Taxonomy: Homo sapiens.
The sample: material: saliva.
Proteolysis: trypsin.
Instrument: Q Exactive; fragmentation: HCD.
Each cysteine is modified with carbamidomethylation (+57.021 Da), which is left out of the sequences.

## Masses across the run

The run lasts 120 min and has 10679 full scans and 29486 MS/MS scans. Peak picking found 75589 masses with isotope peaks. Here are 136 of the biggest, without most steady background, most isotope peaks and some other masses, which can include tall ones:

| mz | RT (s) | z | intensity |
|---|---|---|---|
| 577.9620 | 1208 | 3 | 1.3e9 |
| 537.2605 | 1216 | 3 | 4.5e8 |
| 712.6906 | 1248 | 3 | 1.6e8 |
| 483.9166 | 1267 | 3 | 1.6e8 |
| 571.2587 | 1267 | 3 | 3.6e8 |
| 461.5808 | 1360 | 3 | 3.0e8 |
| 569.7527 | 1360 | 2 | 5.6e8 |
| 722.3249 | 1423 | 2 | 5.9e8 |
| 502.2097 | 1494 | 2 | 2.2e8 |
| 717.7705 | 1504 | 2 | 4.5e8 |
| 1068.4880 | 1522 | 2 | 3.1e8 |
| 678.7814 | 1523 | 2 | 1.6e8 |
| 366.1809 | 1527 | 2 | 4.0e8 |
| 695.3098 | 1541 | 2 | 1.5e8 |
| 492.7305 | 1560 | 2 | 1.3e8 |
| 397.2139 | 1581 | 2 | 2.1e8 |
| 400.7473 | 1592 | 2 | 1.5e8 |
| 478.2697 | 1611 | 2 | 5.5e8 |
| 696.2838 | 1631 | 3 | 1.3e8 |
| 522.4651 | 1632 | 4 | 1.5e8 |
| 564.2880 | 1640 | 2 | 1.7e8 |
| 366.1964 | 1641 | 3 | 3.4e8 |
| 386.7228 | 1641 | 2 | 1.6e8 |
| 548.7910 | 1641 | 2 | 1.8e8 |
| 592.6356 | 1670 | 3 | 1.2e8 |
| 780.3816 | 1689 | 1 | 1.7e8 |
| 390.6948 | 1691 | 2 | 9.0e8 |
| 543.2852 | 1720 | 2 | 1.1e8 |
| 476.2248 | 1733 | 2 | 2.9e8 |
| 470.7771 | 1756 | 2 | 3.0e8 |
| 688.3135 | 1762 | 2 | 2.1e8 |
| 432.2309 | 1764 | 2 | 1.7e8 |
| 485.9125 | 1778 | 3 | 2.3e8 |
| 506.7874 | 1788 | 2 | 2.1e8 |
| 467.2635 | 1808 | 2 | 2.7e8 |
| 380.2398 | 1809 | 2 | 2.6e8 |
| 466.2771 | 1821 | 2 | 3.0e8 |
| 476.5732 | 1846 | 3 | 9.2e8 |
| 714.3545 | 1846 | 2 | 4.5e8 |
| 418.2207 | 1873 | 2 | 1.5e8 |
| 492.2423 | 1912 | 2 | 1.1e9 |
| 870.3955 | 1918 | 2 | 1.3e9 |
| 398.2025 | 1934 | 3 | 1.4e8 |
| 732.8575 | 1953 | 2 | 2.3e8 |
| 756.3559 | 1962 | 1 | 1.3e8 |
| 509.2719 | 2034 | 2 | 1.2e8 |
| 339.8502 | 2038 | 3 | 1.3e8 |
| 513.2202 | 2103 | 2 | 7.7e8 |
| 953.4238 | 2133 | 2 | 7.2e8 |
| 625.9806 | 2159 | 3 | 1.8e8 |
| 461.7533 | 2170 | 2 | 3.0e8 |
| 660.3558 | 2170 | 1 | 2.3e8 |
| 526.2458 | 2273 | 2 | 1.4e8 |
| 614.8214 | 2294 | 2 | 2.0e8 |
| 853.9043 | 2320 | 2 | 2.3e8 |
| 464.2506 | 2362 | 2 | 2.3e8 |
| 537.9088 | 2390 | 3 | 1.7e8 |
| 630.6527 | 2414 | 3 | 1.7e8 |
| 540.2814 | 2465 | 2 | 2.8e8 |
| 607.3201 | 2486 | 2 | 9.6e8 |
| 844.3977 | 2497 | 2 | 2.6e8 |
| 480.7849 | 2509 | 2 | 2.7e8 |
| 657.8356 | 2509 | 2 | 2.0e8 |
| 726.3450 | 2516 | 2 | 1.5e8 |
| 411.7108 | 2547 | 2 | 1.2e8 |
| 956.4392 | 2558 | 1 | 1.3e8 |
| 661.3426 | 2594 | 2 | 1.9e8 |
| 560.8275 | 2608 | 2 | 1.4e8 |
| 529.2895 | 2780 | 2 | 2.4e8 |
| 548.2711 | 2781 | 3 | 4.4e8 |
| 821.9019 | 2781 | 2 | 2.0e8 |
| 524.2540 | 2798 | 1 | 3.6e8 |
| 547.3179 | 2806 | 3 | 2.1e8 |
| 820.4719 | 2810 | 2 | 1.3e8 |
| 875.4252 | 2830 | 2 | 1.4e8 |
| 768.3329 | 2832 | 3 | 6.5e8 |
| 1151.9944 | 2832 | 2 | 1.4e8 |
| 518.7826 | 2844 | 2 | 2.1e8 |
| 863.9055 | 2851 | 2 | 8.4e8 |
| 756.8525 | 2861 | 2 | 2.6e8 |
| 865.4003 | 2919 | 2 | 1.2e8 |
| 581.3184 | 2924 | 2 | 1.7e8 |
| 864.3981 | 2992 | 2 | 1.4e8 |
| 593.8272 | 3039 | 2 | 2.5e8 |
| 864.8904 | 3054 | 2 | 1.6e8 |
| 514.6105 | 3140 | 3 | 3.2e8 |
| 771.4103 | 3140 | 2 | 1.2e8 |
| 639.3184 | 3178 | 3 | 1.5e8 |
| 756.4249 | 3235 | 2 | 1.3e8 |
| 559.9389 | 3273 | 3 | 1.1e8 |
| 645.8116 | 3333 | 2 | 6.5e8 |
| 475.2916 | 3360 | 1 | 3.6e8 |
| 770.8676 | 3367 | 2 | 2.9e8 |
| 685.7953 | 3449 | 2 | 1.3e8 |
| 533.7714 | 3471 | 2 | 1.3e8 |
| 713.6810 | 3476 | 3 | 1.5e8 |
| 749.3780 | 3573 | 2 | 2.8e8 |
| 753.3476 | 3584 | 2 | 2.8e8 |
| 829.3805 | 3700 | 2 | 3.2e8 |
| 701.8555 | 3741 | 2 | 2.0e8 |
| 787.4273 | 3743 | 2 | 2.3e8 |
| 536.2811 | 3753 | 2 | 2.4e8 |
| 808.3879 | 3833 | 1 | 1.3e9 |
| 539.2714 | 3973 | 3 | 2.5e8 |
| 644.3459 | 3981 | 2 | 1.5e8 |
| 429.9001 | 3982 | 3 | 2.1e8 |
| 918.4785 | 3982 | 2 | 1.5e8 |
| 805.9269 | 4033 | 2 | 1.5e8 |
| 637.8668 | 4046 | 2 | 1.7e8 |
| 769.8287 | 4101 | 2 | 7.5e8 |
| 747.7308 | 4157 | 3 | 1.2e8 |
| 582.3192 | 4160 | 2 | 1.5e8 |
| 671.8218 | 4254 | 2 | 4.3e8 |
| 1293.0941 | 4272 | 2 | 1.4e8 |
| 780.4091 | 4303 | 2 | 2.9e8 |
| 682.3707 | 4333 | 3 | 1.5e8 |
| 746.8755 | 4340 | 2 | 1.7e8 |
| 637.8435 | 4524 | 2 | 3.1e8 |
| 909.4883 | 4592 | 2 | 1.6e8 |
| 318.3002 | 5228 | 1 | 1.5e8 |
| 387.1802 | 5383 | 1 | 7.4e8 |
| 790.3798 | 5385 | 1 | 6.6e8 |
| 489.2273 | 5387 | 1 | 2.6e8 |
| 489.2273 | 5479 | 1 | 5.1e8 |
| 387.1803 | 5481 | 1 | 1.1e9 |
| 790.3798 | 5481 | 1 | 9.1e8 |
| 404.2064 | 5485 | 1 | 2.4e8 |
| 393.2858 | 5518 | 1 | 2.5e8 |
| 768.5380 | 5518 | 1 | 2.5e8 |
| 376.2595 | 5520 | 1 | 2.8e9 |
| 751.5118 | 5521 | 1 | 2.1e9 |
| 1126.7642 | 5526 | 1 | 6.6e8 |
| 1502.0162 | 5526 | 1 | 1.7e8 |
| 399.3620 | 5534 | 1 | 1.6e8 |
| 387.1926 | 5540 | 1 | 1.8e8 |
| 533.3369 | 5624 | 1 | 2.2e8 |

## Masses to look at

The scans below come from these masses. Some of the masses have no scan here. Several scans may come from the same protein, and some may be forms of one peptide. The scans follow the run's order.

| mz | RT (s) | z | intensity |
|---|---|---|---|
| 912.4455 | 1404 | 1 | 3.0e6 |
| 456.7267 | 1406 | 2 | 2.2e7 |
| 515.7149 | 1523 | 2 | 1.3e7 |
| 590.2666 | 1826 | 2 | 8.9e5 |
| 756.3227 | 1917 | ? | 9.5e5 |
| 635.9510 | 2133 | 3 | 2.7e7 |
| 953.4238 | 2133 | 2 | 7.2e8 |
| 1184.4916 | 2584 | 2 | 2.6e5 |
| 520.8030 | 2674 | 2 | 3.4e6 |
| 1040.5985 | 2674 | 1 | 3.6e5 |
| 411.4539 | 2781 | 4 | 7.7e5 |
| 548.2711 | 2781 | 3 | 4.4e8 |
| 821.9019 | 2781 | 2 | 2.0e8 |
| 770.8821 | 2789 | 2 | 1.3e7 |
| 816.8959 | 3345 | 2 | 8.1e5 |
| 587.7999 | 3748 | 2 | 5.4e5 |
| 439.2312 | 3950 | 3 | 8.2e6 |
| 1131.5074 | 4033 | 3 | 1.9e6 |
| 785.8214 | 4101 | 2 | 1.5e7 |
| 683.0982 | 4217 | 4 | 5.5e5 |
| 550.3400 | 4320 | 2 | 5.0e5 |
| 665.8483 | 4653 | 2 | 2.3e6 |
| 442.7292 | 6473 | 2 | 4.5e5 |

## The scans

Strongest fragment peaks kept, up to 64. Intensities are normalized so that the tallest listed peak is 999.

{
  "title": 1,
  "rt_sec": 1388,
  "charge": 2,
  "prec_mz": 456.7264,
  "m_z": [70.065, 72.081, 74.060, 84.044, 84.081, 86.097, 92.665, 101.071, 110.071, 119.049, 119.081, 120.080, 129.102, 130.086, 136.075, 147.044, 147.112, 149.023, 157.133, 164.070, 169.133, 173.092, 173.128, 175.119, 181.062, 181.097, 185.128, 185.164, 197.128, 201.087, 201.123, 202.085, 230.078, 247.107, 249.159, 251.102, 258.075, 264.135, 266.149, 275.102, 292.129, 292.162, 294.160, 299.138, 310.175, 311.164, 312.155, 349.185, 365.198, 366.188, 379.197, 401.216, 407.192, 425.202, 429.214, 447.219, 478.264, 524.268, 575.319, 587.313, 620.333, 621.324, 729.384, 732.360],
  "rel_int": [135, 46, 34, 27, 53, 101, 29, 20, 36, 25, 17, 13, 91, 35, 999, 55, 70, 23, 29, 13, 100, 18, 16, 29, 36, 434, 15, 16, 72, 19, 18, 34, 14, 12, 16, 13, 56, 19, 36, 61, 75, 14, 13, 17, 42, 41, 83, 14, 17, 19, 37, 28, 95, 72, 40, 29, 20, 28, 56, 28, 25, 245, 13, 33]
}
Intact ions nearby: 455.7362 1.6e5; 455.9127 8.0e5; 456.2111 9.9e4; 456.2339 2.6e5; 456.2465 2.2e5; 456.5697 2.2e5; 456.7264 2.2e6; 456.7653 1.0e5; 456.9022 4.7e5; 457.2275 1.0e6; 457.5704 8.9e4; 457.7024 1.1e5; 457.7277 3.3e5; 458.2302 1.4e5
Top candidate: YQPVS(fo)YK (very likely)
Source protein: Alpha-amylase 1A (AMY1A, P0DUB6) (or a close relative)
Assignments:
imm(P): 70.07
imm(V): 72.08
imm(Q-NH3): 84.04
imm(K-NH3): 84.08
imm(Q): 101.07
y1-H2O: 129.10
y1-NH3: 130.09
imm(Y): 136.08
y1: 147.11
int PV-CO: 169.13
int PV: 197.13
a2: 264.14
b2-NH3: 275.10
b2: 292.13
y2-H2O: 292.16
y2: 310.18
y5++: 311.16
int PVS(fo): 312.16
y6-H2O++: 366.19
y3-H2O: 407.19
y3: 425.20
y4: 524.27
y5: 621.32
y6-NH3: 732.36

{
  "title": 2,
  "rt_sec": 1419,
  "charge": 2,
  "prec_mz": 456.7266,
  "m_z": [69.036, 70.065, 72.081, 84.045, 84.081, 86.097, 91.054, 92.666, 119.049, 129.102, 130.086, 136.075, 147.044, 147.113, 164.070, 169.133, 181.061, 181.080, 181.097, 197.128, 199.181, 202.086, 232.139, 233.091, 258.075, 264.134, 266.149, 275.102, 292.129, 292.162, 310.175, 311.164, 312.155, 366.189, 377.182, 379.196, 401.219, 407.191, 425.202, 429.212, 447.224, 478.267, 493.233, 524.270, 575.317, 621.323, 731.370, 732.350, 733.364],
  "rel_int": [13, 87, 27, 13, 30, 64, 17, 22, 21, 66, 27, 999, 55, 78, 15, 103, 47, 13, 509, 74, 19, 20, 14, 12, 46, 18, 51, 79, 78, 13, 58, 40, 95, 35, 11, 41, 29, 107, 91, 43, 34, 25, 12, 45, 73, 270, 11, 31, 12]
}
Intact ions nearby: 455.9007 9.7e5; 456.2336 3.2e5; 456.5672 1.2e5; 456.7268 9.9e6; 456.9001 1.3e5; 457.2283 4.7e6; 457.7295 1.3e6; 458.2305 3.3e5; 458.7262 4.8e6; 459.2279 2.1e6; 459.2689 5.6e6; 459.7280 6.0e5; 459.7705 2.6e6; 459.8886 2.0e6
The same precursor as scan 1. Recurring here: scan 1's b2, y1, y2, y3, y4, y5 and y5++.
Top candidate: YQPVS(fo)YK (very likely)
Source protein: Alpha-amylase 1A (AMY1A, P0DUB6) (or a close relative)
Assignments:
imm(P): 70.07
imm(V): 72.08
imm(Q-NH3): 84.05
imm(K-NH3): 84.08
y1-H2O: 129.10
y1-NH3: 130.09
imm(Y): 136.08
y1: 147.11
int PV-CO: 169.13
int PV: 197.13
a2: 264.13
b2-NH3: 275.10
b2: 292.13
y2-H2O: 292.16
y2: 310.18
y5++: 311.16
int PVS(fo): 312.16
y6-H2O++: 366.19
y3-H2O: 407.19
y3: 425.20
y4: 524.27
y5: 621.32
y6-H2O: 731.37
y6-NH3: 732.35

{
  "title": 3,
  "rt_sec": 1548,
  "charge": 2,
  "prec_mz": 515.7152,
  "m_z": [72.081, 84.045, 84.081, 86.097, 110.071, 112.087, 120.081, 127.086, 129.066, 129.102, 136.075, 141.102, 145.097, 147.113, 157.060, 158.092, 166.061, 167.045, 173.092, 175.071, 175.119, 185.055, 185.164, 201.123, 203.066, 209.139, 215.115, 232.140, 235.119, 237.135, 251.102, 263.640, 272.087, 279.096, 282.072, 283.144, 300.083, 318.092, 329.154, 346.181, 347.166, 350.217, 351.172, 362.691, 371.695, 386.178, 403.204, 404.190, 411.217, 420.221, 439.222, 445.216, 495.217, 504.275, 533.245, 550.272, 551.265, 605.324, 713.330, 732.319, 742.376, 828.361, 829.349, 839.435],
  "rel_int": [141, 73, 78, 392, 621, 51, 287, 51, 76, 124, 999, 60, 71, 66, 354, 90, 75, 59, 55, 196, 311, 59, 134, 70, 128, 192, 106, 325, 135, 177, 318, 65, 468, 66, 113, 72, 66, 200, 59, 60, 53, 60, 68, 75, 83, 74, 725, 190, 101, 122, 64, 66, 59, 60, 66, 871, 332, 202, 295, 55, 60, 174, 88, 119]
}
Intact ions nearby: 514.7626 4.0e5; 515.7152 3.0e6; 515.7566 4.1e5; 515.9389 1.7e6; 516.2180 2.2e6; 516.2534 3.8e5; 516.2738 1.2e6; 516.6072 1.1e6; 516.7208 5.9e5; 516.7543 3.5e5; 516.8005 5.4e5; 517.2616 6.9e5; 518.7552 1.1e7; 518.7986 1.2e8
Top candidate: SS(fo)DYFGNGR (long shot); or S(fo)SDYFGNGR (long shot); or (fo)-SSDYFGNGR (long shot)
Source protein: Alpha-amylase 1A (AMY1A, P0DUB6) (or a close relative)
Assignments (first sequence):
imm(R-NH3): 112.09
imm(F): 120.08
imm(Y): 136.08
y1-NH3: 158.09
a2: 175.07
y1: 175.12
b2-H2O: 185.06
b2: 203.07
y2-NH3: 215.12
y2: 232.14
int DY-CO: 251.10
int DY: 279.10
b3-H2O: 300.08
b3: 318.09
y3-NH3: 329.15
y3: 346.18
y4-NH3: 386.18
y4: 403.20
y5-NH3: 533.25
y5: 550.27
y6: 713.33
y7: 828.36

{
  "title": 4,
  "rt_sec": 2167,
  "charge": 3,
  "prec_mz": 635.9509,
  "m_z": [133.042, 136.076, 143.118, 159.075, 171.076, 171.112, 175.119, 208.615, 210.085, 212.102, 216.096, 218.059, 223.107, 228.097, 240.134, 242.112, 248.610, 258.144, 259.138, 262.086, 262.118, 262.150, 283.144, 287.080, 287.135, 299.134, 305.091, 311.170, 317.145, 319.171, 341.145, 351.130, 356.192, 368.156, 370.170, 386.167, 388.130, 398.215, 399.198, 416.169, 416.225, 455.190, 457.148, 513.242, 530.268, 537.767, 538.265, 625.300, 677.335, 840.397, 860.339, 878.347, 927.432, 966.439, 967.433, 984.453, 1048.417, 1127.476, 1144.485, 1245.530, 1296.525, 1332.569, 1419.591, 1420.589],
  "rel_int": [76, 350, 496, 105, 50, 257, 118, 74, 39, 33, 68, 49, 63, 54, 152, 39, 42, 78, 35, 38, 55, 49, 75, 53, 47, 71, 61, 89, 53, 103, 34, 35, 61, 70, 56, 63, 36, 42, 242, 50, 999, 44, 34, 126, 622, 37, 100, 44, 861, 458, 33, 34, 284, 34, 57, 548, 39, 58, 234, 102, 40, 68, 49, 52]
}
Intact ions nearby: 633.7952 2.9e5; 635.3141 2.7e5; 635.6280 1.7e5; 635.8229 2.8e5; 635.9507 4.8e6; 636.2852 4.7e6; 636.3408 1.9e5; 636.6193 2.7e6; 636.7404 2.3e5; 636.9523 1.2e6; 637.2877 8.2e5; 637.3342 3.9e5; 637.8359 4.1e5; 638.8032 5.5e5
Top candidate: AVSAGTSSTCGSYFNPGSR (near certain)
Source protein: Alpha-amylase 1A (AMY1A, P0DUB6) (or a close relative)
Assignments:
imm(C(cam)): 133.04
imm(Y): 136.08
a2: 143.12
int SA: 159.08
b2: 171.11
y1: 175.12
y4++: 208.62
int NP: 212.10
int SAG: 216.10
int CG: 218.06
b3-H2O: 240.13
int PGS: 242.11
b3: 258.14
int TC: 262.09
int FN: 262.12
y2: 262.15
int CGS-H2O: 287.08
int CGS: 305.09
b4-H2O: 311.17
int SAGT: 317.15
y3: 319.17
y4-H2O: 398.22
y4-NH3: 399.20
y4: 416.23
int GSYF: 455.19
y5-NH3: 513.24
y5: 530.27
y6: 677.34
y7: 840.40
y8: 927.43
y9-H2O: 966.44
y9-NH3: 967.43
y9: 984.45
y10: 1144.49
y11: 1245.53
y12: 1332.57
y13: 1419.59
y13 M+1: 1420.59

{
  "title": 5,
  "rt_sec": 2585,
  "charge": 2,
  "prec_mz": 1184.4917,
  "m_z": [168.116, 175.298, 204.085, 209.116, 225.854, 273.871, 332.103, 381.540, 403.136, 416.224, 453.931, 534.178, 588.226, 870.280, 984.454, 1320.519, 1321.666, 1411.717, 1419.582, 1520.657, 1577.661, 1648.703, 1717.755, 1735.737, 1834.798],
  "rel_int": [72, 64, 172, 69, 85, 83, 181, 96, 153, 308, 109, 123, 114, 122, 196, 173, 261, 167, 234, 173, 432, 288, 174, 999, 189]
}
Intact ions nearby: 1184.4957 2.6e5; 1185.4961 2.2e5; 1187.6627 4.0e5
Against scan 4, this peptide measures about 462.14 Da heavier. Recurring here: scan 4's y4, y9 and y13.
Top candidate: MCGNAVSAGTSSTCGSYFNPGSR (very likely)
Source protein: Alpha-amylase 1A (AMY1A, P0DUB6) (or a close relative)
Assignments:
int CGN: 332.10
int CGNA: 403.14
y4: 416.22
b5: 534.18
y9: 984.45
y13: 1419.58
y14: 1520.66
y15: 1577.66
y16: 1648.70
y17: 1735.74
y18: 1834.80

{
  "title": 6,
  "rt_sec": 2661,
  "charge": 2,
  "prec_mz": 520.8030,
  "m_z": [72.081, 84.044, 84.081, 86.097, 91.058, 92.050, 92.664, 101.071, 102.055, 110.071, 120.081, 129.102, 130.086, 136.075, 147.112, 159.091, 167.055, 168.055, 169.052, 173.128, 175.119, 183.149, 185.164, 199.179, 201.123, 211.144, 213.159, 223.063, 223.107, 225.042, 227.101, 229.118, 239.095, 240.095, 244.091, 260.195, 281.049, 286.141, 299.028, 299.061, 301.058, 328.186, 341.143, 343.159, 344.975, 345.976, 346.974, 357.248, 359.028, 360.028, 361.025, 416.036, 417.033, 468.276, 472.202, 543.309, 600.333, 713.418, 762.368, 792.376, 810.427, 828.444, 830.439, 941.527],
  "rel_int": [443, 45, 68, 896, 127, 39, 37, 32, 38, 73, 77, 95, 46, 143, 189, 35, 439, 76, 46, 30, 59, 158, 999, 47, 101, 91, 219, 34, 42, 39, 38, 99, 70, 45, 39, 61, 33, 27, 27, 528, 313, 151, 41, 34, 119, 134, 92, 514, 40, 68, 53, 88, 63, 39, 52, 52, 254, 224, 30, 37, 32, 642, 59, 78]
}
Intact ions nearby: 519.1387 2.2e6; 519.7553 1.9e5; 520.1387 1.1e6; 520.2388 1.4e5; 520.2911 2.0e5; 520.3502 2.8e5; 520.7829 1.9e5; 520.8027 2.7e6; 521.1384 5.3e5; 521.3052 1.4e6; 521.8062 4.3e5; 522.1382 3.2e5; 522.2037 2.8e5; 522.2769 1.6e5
Top candidate: VIDLGGEPIK (near certain)
Source protein: Alpha-amylase 1A (AMY1A, P0DUB6) (or a close relative)
Assignments:
imm(V): 72.08
imm(E-H2O): 84.04
imm(K-NH3): 84.08
imm(L/I): 86.10
imm(E): 102.06
y1-H2O: 129.10
y1-NH3: 130.09
y1: 147.11
int PI-CO: 183.15
a2: 185.16
int ID-CO: 201.12
int PI: 211.14
b2: 213.16
int EP: 227.10
int ID: 229.12
int GGE: 244.09
y2: 260.20
int DLG: 286.14
b3: 328.19
int GGEP: 341.14
int DLGG: 343.16
y3: 357.25
y4-H2O: 468.28
y5: 543.31
y6: 600.33
y7: 713.42
y8-H2O: 810.43
y8: 828.44
y9: 941.53

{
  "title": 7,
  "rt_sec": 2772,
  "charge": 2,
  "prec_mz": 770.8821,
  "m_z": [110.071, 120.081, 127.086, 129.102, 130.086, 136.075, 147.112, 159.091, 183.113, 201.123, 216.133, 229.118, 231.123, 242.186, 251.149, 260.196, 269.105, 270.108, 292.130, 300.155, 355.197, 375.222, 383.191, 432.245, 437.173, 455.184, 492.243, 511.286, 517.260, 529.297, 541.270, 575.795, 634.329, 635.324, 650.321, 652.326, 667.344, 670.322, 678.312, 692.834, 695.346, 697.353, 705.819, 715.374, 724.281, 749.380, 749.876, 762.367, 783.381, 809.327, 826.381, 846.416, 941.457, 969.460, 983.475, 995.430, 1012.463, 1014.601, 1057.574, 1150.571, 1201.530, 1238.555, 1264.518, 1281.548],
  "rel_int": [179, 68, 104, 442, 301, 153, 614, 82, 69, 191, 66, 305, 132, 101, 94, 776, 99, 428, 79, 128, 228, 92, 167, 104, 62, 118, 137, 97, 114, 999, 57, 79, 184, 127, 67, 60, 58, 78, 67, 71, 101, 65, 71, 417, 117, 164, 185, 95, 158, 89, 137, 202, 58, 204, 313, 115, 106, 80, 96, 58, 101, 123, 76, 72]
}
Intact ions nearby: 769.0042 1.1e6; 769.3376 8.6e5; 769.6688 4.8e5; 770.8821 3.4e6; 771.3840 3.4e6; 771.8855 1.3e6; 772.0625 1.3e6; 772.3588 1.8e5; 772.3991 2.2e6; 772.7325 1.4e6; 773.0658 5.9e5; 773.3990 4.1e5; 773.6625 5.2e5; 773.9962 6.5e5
Top candidate: LDASK(carb)HMWPGDIK (toss-up); or IDASK(carb)HMWPGDIK (toss-up)
Source protein: Alpha-amylase 1A (AMY1A, P0DUB6) (or a close relative)
Assignments (first sequence):
imm(H): 110.07
y1-H2O: 129.10
y1-NH3: 130.09
y1: 147.11
imm(W): 159.09
a2: 201.12
b2: 229.12
y2-H2O: 242.19
y2: 260.20
int HM: 269.11
int PGD: 270.11
b3: 300.16
y3: 375.22
int PGDI: 383.19
y4: 432.25
int HMW: 455.18
y8++: 492.24
y5-H2O: 511.29
y5: 529.30
b6-NH3: 678.31
b6: 695.35
y12-NH3++: 705.82
y6: 715.37
parent-NH3++: 762.37
b7: 826.38
y7: 846.42
y8: 983.48
b8-NH3: 995.43
b8: 1012.46

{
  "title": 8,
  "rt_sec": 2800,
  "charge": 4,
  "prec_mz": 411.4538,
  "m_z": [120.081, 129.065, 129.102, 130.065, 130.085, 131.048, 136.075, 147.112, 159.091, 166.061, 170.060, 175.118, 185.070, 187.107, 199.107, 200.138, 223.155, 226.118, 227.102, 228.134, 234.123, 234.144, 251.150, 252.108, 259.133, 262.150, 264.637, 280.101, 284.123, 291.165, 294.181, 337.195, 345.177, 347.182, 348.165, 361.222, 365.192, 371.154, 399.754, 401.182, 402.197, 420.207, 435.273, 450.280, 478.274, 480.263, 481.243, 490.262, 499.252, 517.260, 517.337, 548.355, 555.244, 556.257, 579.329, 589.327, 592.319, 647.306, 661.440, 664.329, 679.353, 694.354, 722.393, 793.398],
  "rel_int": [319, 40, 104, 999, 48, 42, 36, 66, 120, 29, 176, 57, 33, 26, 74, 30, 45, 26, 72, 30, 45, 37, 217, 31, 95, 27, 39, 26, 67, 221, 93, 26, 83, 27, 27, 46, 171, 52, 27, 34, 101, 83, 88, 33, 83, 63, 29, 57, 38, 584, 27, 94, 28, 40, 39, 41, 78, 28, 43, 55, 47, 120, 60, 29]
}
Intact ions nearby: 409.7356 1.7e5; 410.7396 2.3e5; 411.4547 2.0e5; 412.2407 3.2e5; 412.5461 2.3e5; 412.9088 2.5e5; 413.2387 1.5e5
Top candidate: LHNLNSNWFPEGSK (near certain)
Source protein: Alpha-amylase 1A (AMY1A, P0DUB6)
Assignments:
imm(F): 120.08
y1-H2O: 129.10
y1-NH3: 130.09
y1: 147.11
imm(W): 159.09
int PE-CO: 199.11
int NL-CO: 200.14
a2: 223.16
int PE: 227.10
int NL: 228.13
y2: 234.14
b2: 251.15
int HN: 252.11
y5++: 259.13
int PEG: 284.12
y3: 291.17
a3: 337.20
b3-H2O: 347.18
b3-NH3: 348.17
b3: 365.19
int PEGS: 371.15
y4-H2O: 402.20
y4: 420.21
a4: 450.28
b4: 478.27
y5-H2O: 499.25
y5: 517.26
b5: 592.32
y6-NH3: 647.31
y6: 664.33
b6: 679.35
b7: 793.40

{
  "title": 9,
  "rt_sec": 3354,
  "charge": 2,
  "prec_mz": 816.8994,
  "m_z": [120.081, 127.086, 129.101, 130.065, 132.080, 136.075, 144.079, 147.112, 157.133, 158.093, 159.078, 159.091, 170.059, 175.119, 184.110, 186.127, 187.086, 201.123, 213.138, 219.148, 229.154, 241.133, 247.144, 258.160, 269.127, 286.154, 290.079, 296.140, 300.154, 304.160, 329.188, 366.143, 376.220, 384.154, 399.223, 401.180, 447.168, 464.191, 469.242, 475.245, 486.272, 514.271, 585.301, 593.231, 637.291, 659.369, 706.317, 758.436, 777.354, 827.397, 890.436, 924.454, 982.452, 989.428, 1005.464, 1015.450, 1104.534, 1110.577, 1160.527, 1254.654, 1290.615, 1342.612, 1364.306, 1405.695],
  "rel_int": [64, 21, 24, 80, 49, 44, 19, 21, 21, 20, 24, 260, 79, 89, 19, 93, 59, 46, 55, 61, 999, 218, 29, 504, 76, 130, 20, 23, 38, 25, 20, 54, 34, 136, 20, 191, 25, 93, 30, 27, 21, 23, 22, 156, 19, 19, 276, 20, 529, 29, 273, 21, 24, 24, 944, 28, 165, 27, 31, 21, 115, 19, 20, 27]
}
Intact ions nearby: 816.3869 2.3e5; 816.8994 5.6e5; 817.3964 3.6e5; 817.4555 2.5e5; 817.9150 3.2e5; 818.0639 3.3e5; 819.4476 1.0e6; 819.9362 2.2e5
Top candidate: WRWVDIALECER (near certain)
Source protein: Alpha-amylase 1A (AMY1A, P0DUB6) (or a close relative)
Assignments:
y1-NH3: 158.09
imm(W): 159.09
y1: 175.12
y2-H2O: 286.15
int EC: 290.08
int DIA: 300.15
y2: 304.16
int VDIA: 399.22
int WVD: 401.18
y3-NH3: 447.17
y3: 464.19
b9++: 585.30
y4: 593.23
y10-NH3++: 637.29
y5: 706.32
y6: 777.35
y7: 890.44
y8: 1005.46
y9: 1104.53
y10: 1290.62

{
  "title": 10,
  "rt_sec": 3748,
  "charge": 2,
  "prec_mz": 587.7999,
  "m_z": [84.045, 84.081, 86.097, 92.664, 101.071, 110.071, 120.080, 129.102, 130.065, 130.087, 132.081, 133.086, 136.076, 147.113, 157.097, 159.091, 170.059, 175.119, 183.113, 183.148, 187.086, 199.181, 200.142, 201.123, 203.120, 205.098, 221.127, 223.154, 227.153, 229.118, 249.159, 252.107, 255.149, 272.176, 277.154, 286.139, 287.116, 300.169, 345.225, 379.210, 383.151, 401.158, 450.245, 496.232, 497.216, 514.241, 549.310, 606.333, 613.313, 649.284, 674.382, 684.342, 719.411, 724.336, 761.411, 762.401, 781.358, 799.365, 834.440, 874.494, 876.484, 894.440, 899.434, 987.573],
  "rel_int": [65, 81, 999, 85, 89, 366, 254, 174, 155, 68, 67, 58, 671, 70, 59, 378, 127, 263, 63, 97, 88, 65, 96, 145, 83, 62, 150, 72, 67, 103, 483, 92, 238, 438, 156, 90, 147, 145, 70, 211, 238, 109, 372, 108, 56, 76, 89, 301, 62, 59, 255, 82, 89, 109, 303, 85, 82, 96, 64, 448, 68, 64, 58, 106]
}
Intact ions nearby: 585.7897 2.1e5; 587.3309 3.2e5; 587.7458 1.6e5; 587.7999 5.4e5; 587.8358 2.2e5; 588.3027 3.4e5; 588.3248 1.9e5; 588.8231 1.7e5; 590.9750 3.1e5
Top candidate: IYVDAVINHM (very likely)
Source protein: Alpha-amylase 1A (AMY1A, P0DUB6) (or a close relative)
Assignments:
imm(L/I): 86.10
imm(H): 110.07
imm(Y): 136.08
a2: 249.16
b2: 277.15
int VDA: 286.14
y2: 287.12
y3: 401.16
y4-H2O: 496.23
y4-NH3: 497.22
y4: 514.24
y5: 613.31
y6: 684.34
y7-H2O: 781.36
y7: 799.37

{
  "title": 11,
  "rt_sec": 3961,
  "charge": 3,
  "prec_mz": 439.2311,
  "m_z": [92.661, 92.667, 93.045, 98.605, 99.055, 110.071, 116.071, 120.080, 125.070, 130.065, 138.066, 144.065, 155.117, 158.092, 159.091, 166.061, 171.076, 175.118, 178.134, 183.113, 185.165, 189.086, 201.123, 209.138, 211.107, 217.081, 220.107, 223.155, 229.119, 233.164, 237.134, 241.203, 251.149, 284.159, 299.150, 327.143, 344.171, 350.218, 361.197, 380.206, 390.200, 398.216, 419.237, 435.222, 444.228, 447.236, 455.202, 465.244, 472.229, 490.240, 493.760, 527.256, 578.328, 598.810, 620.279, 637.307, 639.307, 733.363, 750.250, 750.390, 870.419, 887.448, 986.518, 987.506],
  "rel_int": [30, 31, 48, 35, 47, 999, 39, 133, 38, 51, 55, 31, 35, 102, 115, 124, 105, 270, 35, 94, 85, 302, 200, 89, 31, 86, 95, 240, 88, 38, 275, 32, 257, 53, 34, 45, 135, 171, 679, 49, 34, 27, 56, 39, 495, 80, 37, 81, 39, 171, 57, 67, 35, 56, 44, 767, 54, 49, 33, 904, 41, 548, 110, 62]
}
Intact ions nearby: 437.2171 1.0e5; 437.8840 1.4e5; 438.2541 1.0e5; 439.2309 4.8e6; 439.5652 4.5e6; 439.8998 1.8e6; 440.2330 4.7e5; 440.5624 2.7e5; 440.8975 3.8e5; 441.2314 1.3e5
Top candidate: TS(fo)IVHLFEWR (long shot); or T(fo)SIVHLFEWR (long shot); or (fo)-TSIVHLFEWR (long shot)
Source protein: Alpha-amylase 1A (AMY1A, P0DUB6) (or a close relative), if the peptide is right
Assignments (first sequence):
imm(H): 110.07
imm(F): 120.08
y1-NH3: 158.09
imm(W): 159.09
y1: 175.12
a2: 189.09
int S(fo)I-CO: 201.12
int VH-CO: 209.14
int S(fo)I-H2O: 211.11
b2: 217.08
int HL-CO: 223.16
int S(fo)I: 229.12
int VH: 237.13
int HL: 251.15
y2-NH3: 344.17
int IVH: 350.22
y2: 361.20
int LFE: 390.20
int HLF: 398.22
y6-H2O++: 435.22
y6++: 444.23
int S(fo)IVH: 465.24
y3-H2O: 472.23
y3: 490.24
y7++: 493.76
int HLFE: 527.26
y9-H2O++: 598.81
y4-NH3: 620.28
y4: 637.31
y5-NH3: 733.36
y5: 750.39
y6-NH3: 870.42
y6: 887.45
y7: 986.52

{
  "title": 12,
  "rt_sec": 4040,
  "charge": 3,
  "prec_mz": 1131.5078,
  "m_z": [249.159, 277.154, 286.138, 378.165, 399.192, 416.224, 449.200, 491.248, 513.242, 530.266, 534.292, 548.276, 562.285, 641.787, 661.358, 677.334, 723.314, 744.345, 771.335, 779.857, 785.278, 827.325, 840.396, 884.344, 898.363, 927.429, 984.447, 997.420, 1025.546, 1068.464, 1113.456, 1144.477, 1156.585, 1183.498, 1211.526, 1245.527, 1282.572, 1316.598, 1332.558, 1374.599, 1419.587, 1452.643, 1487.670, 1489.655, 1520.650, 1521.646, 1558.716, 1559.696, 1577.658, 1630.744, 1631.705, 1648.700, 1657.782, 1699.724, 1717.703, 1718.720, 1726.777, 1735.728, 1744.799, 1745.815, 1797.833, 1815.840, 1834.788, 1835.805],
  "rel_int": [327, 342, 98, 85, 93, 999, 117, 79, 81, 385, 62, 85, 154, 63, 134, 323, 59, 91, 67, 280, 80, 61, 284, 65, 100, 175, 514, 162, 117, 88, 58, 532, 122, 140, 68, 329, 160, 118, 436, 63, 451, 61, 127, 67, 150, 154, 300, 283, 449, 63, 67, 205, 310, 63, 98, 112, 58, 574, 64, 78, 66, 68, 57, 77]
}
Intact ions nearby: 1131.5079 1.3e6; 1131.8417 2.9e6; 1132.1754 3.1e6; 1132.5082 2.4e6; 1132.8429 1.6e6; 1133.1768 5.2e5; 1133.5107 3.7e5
Compared with scan 5, this peptide measures about 1024.53 Da heavier. Shared peaks include scan 5's y4, y9, y13, y14, y15, y16, y17 and y18. Moved by the same mass: scan 5's b5 to 1558.72 (b14 here).
Top candidate: IYVDAVINHMCGNAVSAGTSSTCGSYFNPGSR (near certain)
Source protein: Alpha-amylase 1A (AMY1A, P0DUB6) (or a close relative)
Assignments:
a2: 249.16
b2: 277.15
int VDA: 286.14
int YVD: 378.17
y4-NH3: 399.19
y4: 416.22
int YVDA: 449.20
b4: 491.25
y5-NH3: 513.24
y5: 530.27
a5: 534.29
b5: 562.29
b6: 661.36
y6: 677.33
b13++: 744.35
b14-NH3++: 771.34
b14++: 779.86
y7: 840.40
y8: 927.43
y9: 984.45
b9: 1025.55
y10: 1144.48
b10: 1156.59
y11: 1245.53
b11: 1316.60
y12: 1332.56
y13: 1419.59
b13: 1487.67
y14: 1520.65
y14 M+1: 1521.65
b14: 1558.72
y15: 1577.66
y16: 1648.70
b15: 1657.78
y17-H2O: 1717.70
y17-NH3: 1718.72
b16-H2O: 1726.78
y17: 1735.73
b16: 1744.80
b16 M+1: 1745.82
b17-H2O: 1797.83
b17: 1815.84
y18: 1834.79
y18 M+1: 1835.81

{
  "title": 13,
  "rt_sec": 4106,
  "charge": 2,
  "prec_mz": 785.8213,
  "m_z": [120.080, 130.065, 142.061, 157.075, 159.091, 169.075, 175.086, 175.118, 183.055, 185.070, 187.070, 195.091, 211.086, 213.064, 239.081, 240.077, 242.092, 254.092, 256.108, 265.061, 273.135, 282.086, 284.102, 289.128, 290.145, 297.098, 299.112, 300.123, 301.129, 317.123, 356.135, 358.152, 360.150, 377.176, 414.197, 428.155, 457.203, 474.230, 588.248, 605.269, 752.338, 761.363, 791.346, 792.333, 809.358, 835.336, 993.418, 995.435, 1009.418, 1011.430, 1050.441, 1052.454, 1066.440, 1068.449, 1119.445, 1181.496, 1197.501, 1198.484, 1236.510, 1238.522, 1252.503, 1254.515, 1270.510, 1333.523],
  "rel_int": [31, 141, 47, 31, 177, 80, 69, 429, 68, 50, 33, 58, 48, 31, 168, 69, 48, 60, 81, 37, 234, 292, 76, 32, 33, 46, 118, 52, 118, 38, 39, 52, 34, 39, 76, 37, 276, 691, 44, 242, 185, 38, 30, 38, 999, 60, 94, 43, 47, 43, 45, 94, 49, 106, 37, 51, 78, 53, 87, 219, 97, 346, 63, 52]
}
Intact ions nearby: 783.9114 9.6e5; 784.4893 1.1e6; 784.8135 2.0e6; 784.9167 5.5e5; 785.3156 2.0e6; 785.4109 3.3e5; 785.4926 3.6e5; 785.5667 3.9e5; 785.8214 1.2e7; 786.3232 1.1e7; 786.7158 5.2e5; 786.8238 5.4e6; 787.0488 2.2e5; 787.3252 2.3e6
Top candidate: unidentified

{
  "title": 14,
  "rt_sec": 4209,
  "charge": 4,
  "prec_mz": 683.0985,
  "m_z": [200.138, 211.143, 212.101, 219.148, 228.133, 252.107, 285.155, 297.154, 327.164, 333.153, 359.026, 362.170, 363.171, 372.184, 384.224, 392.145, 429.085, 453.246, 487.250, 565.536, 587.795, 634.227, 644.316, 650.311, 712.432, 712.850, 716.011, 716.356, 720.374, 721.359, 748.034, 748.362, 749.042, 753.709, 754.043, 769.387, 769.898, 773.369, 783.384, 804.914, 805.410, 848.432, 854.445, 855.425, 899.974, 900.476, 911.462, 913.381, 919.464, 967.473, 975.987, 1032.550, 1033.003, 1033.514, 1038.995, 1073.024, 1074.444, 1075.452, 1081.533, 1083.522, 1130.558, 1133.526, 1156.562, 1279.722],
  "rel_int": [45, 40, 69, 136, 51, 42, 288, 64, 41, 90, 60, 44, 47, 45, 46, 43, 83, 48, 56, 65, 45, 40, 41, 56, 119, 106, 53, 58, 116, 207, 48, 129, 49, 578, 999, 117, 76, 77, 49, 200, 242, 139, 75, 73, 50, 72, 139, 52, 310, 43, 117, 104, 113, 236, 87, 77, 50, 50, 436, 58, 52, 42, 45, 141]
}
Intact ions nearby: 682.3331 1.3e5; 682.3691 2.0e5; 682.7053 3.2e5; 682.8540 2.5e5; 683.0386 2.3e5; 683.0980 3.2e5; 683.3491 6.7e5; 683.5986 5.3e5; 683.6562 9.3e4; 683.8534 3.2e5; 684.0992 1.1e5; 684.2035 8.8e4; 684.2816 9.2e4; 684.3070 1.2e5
Top candidate: GVQVSPPNENVAIHNPFRPWWER (near certain)
Source protein: Alpha-amylase 1A (AMY1A, P0DUB6) (or a close relative)
Assignments:
b3: 285.16
b4: 384.22
b5-H2O: 453.25
y9++: 644.32
y10++: 712.85
y17+++: 721.36
y18+++: 753.71
y18+++ M+1: 754.04
y11++: 769.39
y5: 773.37
y12++: 804.91
y12++ M+1: 805.41
y13++: 854.45
y14++: 911.46
y15-NH3++: 967.47
y15++: 975.99
y16++: 1033.00
y17-NH3++: 1073.02
y17++: 1081.53
y8-NH3: 1156.56

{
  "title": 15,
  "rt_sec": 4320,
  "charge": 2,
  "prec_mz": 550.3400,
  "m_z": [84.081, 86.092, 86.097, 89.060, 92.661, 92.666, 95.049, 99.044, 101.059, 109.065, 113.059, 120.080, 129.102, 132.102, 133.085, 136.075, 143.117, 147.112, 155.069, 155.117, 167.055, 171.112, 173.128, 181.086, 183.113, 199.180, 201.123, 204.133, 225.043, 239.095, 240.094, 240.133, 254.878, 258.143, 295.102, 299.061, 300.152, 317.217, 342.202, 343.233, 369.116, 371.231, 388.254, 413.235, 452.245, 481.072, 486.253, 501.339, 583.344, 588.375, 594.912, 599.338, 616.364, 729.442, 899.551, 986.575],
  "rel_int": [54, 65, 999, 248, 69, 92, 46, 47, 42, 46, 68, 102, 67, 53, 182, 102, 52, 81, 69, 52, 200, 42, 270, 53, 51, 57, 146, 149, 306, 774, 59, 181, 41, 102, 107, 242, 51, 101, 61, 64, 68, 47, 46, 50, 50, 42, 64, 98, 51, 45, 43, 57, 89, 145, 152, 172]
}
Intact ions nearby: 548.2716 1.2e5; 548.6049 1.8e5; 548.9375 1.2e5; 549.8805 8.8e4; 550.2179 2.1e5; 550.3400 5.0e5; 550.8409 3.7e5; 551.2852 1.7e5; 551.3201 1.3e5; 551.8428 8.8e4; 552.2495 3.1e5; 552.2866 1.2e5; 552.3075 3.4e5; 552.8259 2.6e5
Top candidate: LSGLLDLALGK (near certain)
Source protein: Alpha-amylase 1A (AMY1A, P0DUB6)
Assignments:
imm(K-NH3): 84.08
imm(L/I): 86.10
y1-H2O: 129.10
int GL-CO: 143.12
y1: 147.11
int GL: 171.11
a2: 173.13
b2-H2O: 183.11
b2: 201.12
y2: 204.13
b3-H2O: 240.13
b3: 258.14
int DLA: 300.15
y3: 317.22
int LLD: 342.20
a4: 343.23
b4: 371.23
y4: 388.25
int LDLA: 413.24
y5: 501.34
b6: 599.34
y6: 616.36
y7: 729.44
y9: 899.55
y10: 986.58

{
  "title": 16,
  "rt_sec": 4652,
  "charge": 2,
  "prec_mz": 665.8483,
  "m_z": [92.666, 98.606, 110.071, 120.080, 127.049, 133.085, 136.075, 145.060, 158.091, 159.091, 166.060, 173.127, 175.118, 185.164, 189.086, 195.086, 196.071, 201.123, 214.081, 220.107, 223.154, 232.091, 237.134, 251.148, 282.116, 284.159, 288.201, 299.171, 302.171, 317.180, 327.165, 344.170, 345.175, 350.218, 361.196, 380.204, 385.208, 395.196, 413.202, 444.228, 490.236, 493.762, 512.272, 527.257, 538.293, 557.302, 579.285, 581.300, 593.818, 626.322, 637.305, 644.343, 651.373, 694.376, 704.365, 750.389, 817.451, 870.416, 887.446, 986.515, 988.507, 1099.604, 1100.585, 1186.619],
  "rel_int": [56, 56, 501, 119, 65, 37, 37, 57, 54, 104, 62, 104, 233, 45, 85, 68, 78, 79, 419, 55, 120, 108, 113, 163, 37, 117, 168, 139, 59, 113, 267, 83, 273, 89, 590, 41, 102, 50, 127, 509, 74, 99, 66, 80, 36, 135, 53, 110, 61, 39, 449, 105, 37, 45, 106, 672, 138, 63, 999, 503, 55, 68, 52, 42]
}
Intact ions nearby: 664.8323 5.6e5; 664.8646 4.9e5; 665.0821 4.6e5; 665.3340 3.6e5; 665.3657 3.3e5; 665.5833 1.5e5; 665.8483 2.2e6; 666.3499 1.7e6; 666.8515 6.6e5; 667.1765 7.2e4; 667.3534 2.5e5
Top candidate: (carb)-TSIVHLFEWR (very likely)
Source protein: Alpha-amylase 1A (AMY1A, P0DUB6) (or a close relative)
Assignments:
imm(H): 110.07
imm(F): 120.08
b1: 145.06
y1-NH3: 158.09
imm(W): 159.09
int SI-CO: 173.13
y1: 175.12
int SI: 201.12
b2-H2O: 214.08
int HL-CO: 223.15
b2: 232.09
int VH: 237.13
int HL: 251.15
a3: 317.18
b3-H2O: 327.17
y2-NH3: 344.17
b3: 345.18
int IVH: 350.22
y2: 361.20
y6++: 444.23
y3: 490.24
y7++: 493.76
int HLFE: 527.26
b5: 581.30
y9++: 593.82
y4: 637.31
y5: 750.39
y6-NH3: 870.42
y6: 887.45
y7: 986.52
y8: 1099.60
y9: 1186.62

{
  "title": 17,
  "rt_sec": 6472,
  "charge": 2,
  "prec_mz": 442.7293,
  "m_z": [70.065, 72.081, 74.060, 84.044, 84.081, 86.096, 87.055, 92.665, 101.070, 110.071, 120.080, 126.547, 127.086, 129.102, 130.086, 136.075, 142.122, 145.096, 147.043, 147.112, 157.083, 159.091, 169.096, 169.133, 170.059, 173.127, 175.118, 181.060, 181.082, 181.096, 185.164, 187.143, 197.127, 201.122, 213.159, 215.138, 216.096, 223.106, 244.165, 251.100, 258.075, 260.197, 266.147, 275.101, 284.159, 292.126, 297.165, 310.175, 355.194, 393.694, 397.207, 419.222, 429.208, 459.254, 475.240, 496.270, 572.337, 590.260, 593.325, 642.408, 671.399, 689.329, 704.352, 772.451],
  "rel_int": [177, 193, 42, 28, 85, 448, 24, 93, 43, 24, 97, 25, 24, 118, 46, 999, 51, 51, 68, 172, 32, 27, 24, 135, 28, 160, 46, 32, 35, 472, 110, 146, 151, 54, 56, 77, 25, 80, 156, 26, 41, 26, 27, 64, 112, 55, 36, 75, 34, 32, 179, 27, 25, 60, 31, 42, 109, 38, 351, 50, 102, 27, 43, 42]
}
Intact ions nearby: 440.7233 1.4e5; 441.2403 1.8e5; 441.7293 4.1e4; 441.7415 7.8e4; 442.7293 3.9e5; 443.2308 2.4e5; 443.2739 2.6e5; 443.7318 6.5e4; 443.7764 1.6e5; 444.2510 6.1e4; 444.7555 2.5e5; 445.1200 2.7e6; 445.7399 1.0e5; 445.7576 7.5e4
Against scan 1, the neutral mass is about 27.99 Da lighter. The peaks in common include scan 1's b2, y1 and y2. Shifted by that mass, divided by the ion's charge: that scan's y3 to 397.21, y4 to 496.27, y5 to 593.33, y5++ to 297.17.
Top candidate: YQPVSYK (near certain)
Source protein: Alpha-amylase 1A (AMY1A, P0DUB6) (or a close relative)
Assignments:
imm(P): 70.07
imm(V): 72.08
imm(Q-NH3): 84.04
imm(K-NH3): 84.08
imm(Q): 101.07
y1-H2O: 129.10
y1-NH3: 130.09
imm(Y): 136.08
y1: 147.11
int PVS-H2O: 266.15
b2-NH3: 275.10
int PVS: 284.16
b2: 292.13
y5++: 297.17
y2: 310.18
y3: 397.21
y4: 496.27
y5: 593.33
y6-NH3: 704.35

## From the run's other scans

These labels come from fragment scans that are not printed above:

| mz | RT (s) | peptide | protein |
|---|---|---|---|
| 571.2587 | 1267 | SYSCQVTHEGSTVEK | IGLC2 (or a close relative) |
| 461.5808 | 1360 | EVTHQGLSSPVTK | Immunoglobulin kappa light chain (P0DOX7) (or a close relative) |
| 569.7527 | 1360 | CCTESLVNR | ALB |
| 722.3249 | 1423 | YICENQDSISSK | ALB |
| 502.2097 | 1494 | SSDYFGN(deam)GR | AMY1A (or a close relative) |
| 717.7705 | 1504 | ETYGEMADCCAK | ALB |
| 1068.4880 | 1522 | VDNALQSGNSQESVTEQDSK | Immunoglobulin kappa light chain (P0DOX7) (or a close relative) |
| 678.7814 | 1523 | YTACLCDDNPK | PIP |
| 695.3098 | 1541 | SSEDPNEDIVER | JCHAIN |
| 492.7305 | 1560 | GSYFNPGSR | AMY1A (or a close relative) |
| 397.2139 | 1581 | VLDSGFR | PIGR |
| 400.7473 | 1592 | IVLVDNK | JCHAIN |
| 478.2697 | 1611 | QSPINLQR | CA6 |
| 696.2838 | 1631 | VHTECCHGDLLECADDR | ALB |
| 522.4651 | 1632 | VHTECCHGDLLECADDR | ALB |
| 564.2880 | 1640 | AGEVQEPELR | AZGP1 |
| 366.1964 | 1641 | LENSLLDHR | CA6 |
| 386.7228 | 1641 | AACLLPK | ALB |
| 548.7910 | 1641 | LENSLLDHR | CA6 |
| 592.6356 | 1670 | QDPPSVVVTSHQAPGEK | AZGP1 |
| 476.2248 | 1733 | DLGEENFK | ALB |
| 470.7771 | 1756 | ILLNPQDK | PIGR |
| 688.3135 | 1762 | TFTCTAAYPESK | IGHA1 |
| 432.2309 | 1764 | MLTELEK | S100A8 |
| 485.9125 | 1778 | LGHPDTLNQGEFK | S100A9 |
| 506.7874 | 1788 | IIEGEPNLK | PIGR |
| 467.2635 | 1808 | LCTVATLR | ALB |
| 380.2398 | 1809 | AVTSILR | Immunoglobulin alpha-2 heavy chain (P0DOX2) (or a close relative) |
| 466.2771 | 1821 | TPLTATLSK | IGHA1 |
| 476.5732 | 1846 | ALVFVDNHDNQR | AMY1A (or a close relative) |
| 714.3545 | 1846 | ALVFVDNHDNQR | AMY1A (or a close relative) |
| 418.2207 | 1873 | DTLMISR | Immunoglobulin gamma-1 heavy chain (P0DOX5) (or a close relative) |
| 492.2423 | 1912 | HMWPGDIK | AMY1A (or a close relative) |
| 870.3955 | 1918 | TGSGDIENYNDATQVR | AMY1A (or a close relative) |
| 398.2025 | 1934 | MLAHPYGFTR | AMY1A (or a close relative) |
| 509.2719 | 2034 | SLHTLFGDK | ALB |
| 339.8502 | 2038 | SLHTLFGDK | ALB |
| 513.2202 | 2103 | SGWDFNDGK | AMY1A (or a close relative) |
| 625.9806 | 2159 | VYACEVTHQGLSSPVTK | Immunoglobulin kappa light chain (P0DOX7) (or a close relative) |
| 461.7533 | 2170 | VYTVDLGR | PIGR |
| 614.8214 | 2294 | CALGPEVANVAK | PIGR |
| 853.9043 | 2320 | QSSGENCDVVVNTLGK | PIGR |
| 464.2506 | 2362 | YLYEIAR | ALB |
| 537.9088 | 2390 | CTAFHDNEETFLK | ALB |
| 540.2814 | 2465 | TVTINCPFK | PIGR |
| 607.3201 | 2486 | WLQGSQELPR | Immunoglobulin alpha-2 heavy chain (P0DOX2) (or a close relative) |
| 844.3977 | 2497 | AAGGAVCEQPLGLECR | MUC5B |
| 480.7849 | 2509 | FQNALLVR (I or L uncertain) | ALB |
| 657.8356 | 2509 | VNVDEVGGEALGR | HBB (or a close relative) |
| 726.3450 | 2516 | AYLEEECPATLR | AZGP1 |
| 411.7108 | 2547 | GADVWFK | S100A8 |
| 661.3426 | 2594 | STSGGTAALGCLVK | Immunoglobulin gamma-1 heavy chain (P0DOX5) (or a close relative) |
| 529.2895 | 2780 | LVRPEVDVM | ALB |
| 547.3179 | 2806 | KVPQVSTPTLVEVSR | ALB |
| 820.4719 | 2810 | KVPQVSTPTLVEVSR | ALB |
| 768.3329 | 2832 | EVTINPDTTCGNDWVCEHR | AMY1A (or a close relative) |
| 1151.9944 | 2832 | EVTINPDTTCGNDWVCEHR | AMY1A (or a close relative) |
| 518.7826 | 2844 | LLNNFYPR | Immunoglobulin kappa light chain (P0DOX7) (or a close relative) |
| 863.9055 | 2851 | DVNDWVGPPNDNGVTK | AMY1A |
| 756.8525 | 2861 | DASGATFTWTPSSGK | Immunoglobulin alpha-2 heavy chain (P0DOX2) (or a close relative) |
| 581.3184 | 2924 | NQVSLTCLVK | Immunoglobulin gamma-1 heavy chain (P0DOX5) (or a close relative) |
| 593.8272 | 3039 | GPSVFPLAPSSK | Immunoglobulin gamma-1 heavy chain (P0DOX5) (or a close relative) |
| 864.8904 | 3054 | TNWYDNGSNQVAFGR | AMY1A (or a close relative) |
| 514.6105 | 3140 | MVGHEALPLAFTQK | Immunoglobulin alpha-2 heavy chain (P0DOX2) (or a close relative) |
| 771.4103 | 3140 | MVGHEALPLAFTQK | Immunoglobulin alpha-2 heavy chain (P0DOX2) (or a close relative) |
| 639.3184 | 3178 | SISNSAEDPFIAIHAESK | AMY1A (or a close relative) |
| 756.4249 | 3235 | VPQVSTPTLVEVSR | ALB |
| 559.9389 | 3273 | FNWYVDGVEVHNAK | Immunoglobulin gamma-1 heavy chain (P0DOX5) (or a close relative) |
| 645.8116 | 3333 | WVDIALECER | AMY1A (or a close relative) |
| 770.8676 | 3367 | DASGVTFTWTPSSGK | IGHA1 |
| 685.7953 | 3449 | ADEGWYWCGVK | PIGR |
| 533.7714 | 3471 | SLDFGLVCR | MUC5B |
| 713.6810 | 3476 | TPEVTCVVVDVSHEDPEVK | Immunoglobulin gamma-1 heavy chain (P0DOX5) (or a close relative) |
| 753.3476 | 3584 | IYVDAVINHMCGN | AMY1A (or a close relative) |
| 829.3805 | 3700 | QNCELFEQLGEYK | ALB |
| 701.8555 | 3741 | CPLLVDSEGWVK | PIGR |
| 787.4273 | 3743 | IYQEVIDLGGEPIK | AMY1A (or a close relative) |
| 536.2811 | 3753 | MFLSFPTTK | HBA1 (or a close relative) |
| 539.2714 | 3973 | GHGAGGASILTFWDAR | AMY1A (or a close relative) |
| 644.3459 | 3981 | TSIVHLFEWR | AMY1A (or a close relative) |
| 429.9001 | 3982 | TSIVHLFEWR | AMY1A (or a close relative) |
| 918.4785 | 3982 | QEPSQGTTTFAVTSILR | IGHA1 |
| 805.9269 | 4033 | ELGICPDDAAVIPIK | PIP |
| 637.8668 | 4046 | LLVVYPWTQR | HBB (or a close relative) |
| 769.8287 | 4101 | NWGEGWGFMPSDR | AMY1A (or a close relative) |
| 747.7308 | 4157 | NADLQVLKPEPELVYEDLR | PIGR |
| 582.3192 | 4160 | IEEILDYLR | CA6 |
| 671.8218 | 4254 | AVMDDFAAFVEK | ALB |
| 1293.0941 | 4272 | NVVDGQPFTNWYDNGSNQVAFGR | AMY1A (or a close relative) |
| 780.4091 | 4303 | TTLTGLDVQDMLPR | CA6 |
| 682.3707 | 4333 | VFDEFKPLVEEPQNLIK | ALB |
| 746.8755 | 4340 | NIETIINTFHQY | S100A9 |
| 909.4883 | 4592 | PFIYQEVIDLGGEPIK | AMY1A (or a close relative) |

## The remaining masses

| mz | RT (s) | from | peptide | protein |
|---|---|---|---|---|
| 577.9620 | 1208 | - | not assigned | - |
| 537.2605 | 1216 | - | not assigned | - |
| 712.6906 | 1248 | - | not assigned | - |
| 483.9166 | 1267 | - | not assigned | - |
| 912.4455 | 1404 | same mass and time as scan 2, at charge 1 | YQPVS(fo)YK | AMY1A (or a close relative) |
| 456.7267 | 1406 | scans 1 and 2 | YQPVS(fo)YK | AMY1A (or a close relative) |
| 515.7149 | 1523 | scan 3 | SS(fo)DYFGNGR (site uncertain) | AMY1A (or a close relative) |
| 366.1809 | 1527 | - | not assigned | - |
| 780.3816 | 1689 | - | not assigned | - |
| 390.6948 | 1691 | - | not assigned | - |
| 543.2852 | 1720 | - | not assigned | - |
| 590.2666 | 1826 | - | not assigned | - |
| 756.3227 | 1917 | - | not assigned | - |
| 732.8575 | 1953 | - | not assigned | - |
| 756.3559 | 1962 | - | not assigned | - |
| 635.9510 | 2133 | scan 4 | AVSAGTSSTCGSYFNPGSR | AMY1A (or a close relative) |
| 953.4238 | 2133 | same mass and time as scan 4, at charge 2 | AVSAGTSSTCGSYFNPGSR | AMY1A (or a close relative) |
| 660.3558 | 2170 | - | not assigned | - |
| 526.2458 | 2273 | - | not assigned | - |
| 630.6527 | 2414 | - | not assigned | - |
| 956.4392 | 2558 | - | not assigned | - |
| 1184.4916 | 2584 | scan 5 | MCGNAVSAGTSSTCGSYFNPGSR | AMY1A (or a close relative) |
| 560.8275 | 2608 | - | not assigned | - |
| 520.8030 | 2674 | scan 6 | VIDLGGEPIK | AMY1A (or a close relative) |
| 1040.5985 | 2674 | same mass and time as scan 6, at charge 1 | VIDLGGEPIK | AMY1A (or a close relative) |
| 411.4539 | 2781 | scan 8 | LHNLNSNWFPEGSK | AMY1A |
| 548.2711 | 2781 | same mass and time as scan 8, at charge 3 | LHNLNSNWFPEGSK | AMY1A |
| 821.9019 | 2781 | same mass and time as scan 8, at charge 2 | LHNLNSNWFPEGSK | AMY1A |
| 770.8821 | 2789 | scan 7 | LDASK(carb)HMWPGDIK (I or L uncertain) | AMY1A (or a close relative) |
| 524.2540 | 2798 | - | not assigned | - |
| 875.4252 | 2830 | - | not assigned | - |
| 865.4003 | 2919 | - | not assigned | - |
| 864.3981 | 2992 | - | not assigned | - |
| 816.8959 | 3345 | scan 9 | WRWVDIALECER | AMY1A (or a close relative) |
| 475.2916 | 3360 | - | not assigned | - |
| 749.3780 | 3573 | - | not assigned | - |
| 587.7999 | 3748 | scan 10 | IYVDAVINHM | AMY1A (or a close relative) |
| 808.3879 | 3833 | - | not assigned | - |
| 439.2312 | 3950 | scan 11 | TS(fo)IVHLFEWR (only a guess) | AMY1A (or a close relative), if the peptide is right |
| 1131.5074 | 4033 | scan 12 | IYVDAVINHMCGNAVSAGTSSTCGSYFNPGSR | AMY1A (or a close relative) |
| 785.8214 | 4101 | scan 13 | not assigned | - |
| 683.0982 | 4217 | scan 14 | GVQVSPPNENVAIHNPFRPWWER | AMY1A (or a close relative) |
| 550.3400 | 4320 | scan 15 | LSGLLDLALGK | AMY1A |
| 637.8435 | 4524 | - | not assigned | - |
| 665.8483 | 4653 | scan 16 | (carb)-TSIVHLFEWR | AMY1A (or a close relative) |
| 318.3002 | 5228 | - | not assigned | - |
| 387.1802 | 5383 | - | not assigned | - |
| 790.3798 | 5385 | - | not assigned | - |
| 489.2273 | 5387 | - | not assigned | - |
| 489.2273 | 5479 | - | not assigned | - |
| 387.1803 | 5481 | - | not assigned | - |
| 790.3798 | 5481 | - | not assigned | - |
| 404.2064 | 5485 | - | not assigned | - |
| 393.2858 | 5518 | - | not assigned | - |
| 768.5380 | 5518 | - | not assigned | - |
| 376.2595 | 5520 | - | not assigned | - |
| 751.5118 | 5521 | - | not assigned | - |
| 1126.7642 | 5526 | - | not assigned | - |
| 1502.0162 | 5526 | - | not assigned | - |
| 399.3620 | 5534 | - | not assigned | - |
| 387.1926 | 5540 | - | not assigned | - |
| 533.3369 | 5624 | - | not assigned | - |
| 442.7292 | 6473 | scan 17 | YQPVSYK | AMY1A (or a close relative) |

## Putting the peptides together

- Scans 1, 2, 3, 4, 5, 6, 7, 8, 9, 10, 12, 14, 15, 16 and 17: 13 peptides of Alpha-amylase 1A (AMY1A, P0DUB6). These scans cover residues 26-45, 54-83, 108-139, 177-187, 211-223, 229-242 and 249-267 of its 511 residues. 11 of the peptides could also come from a close relative. Scan 11 may belong here too.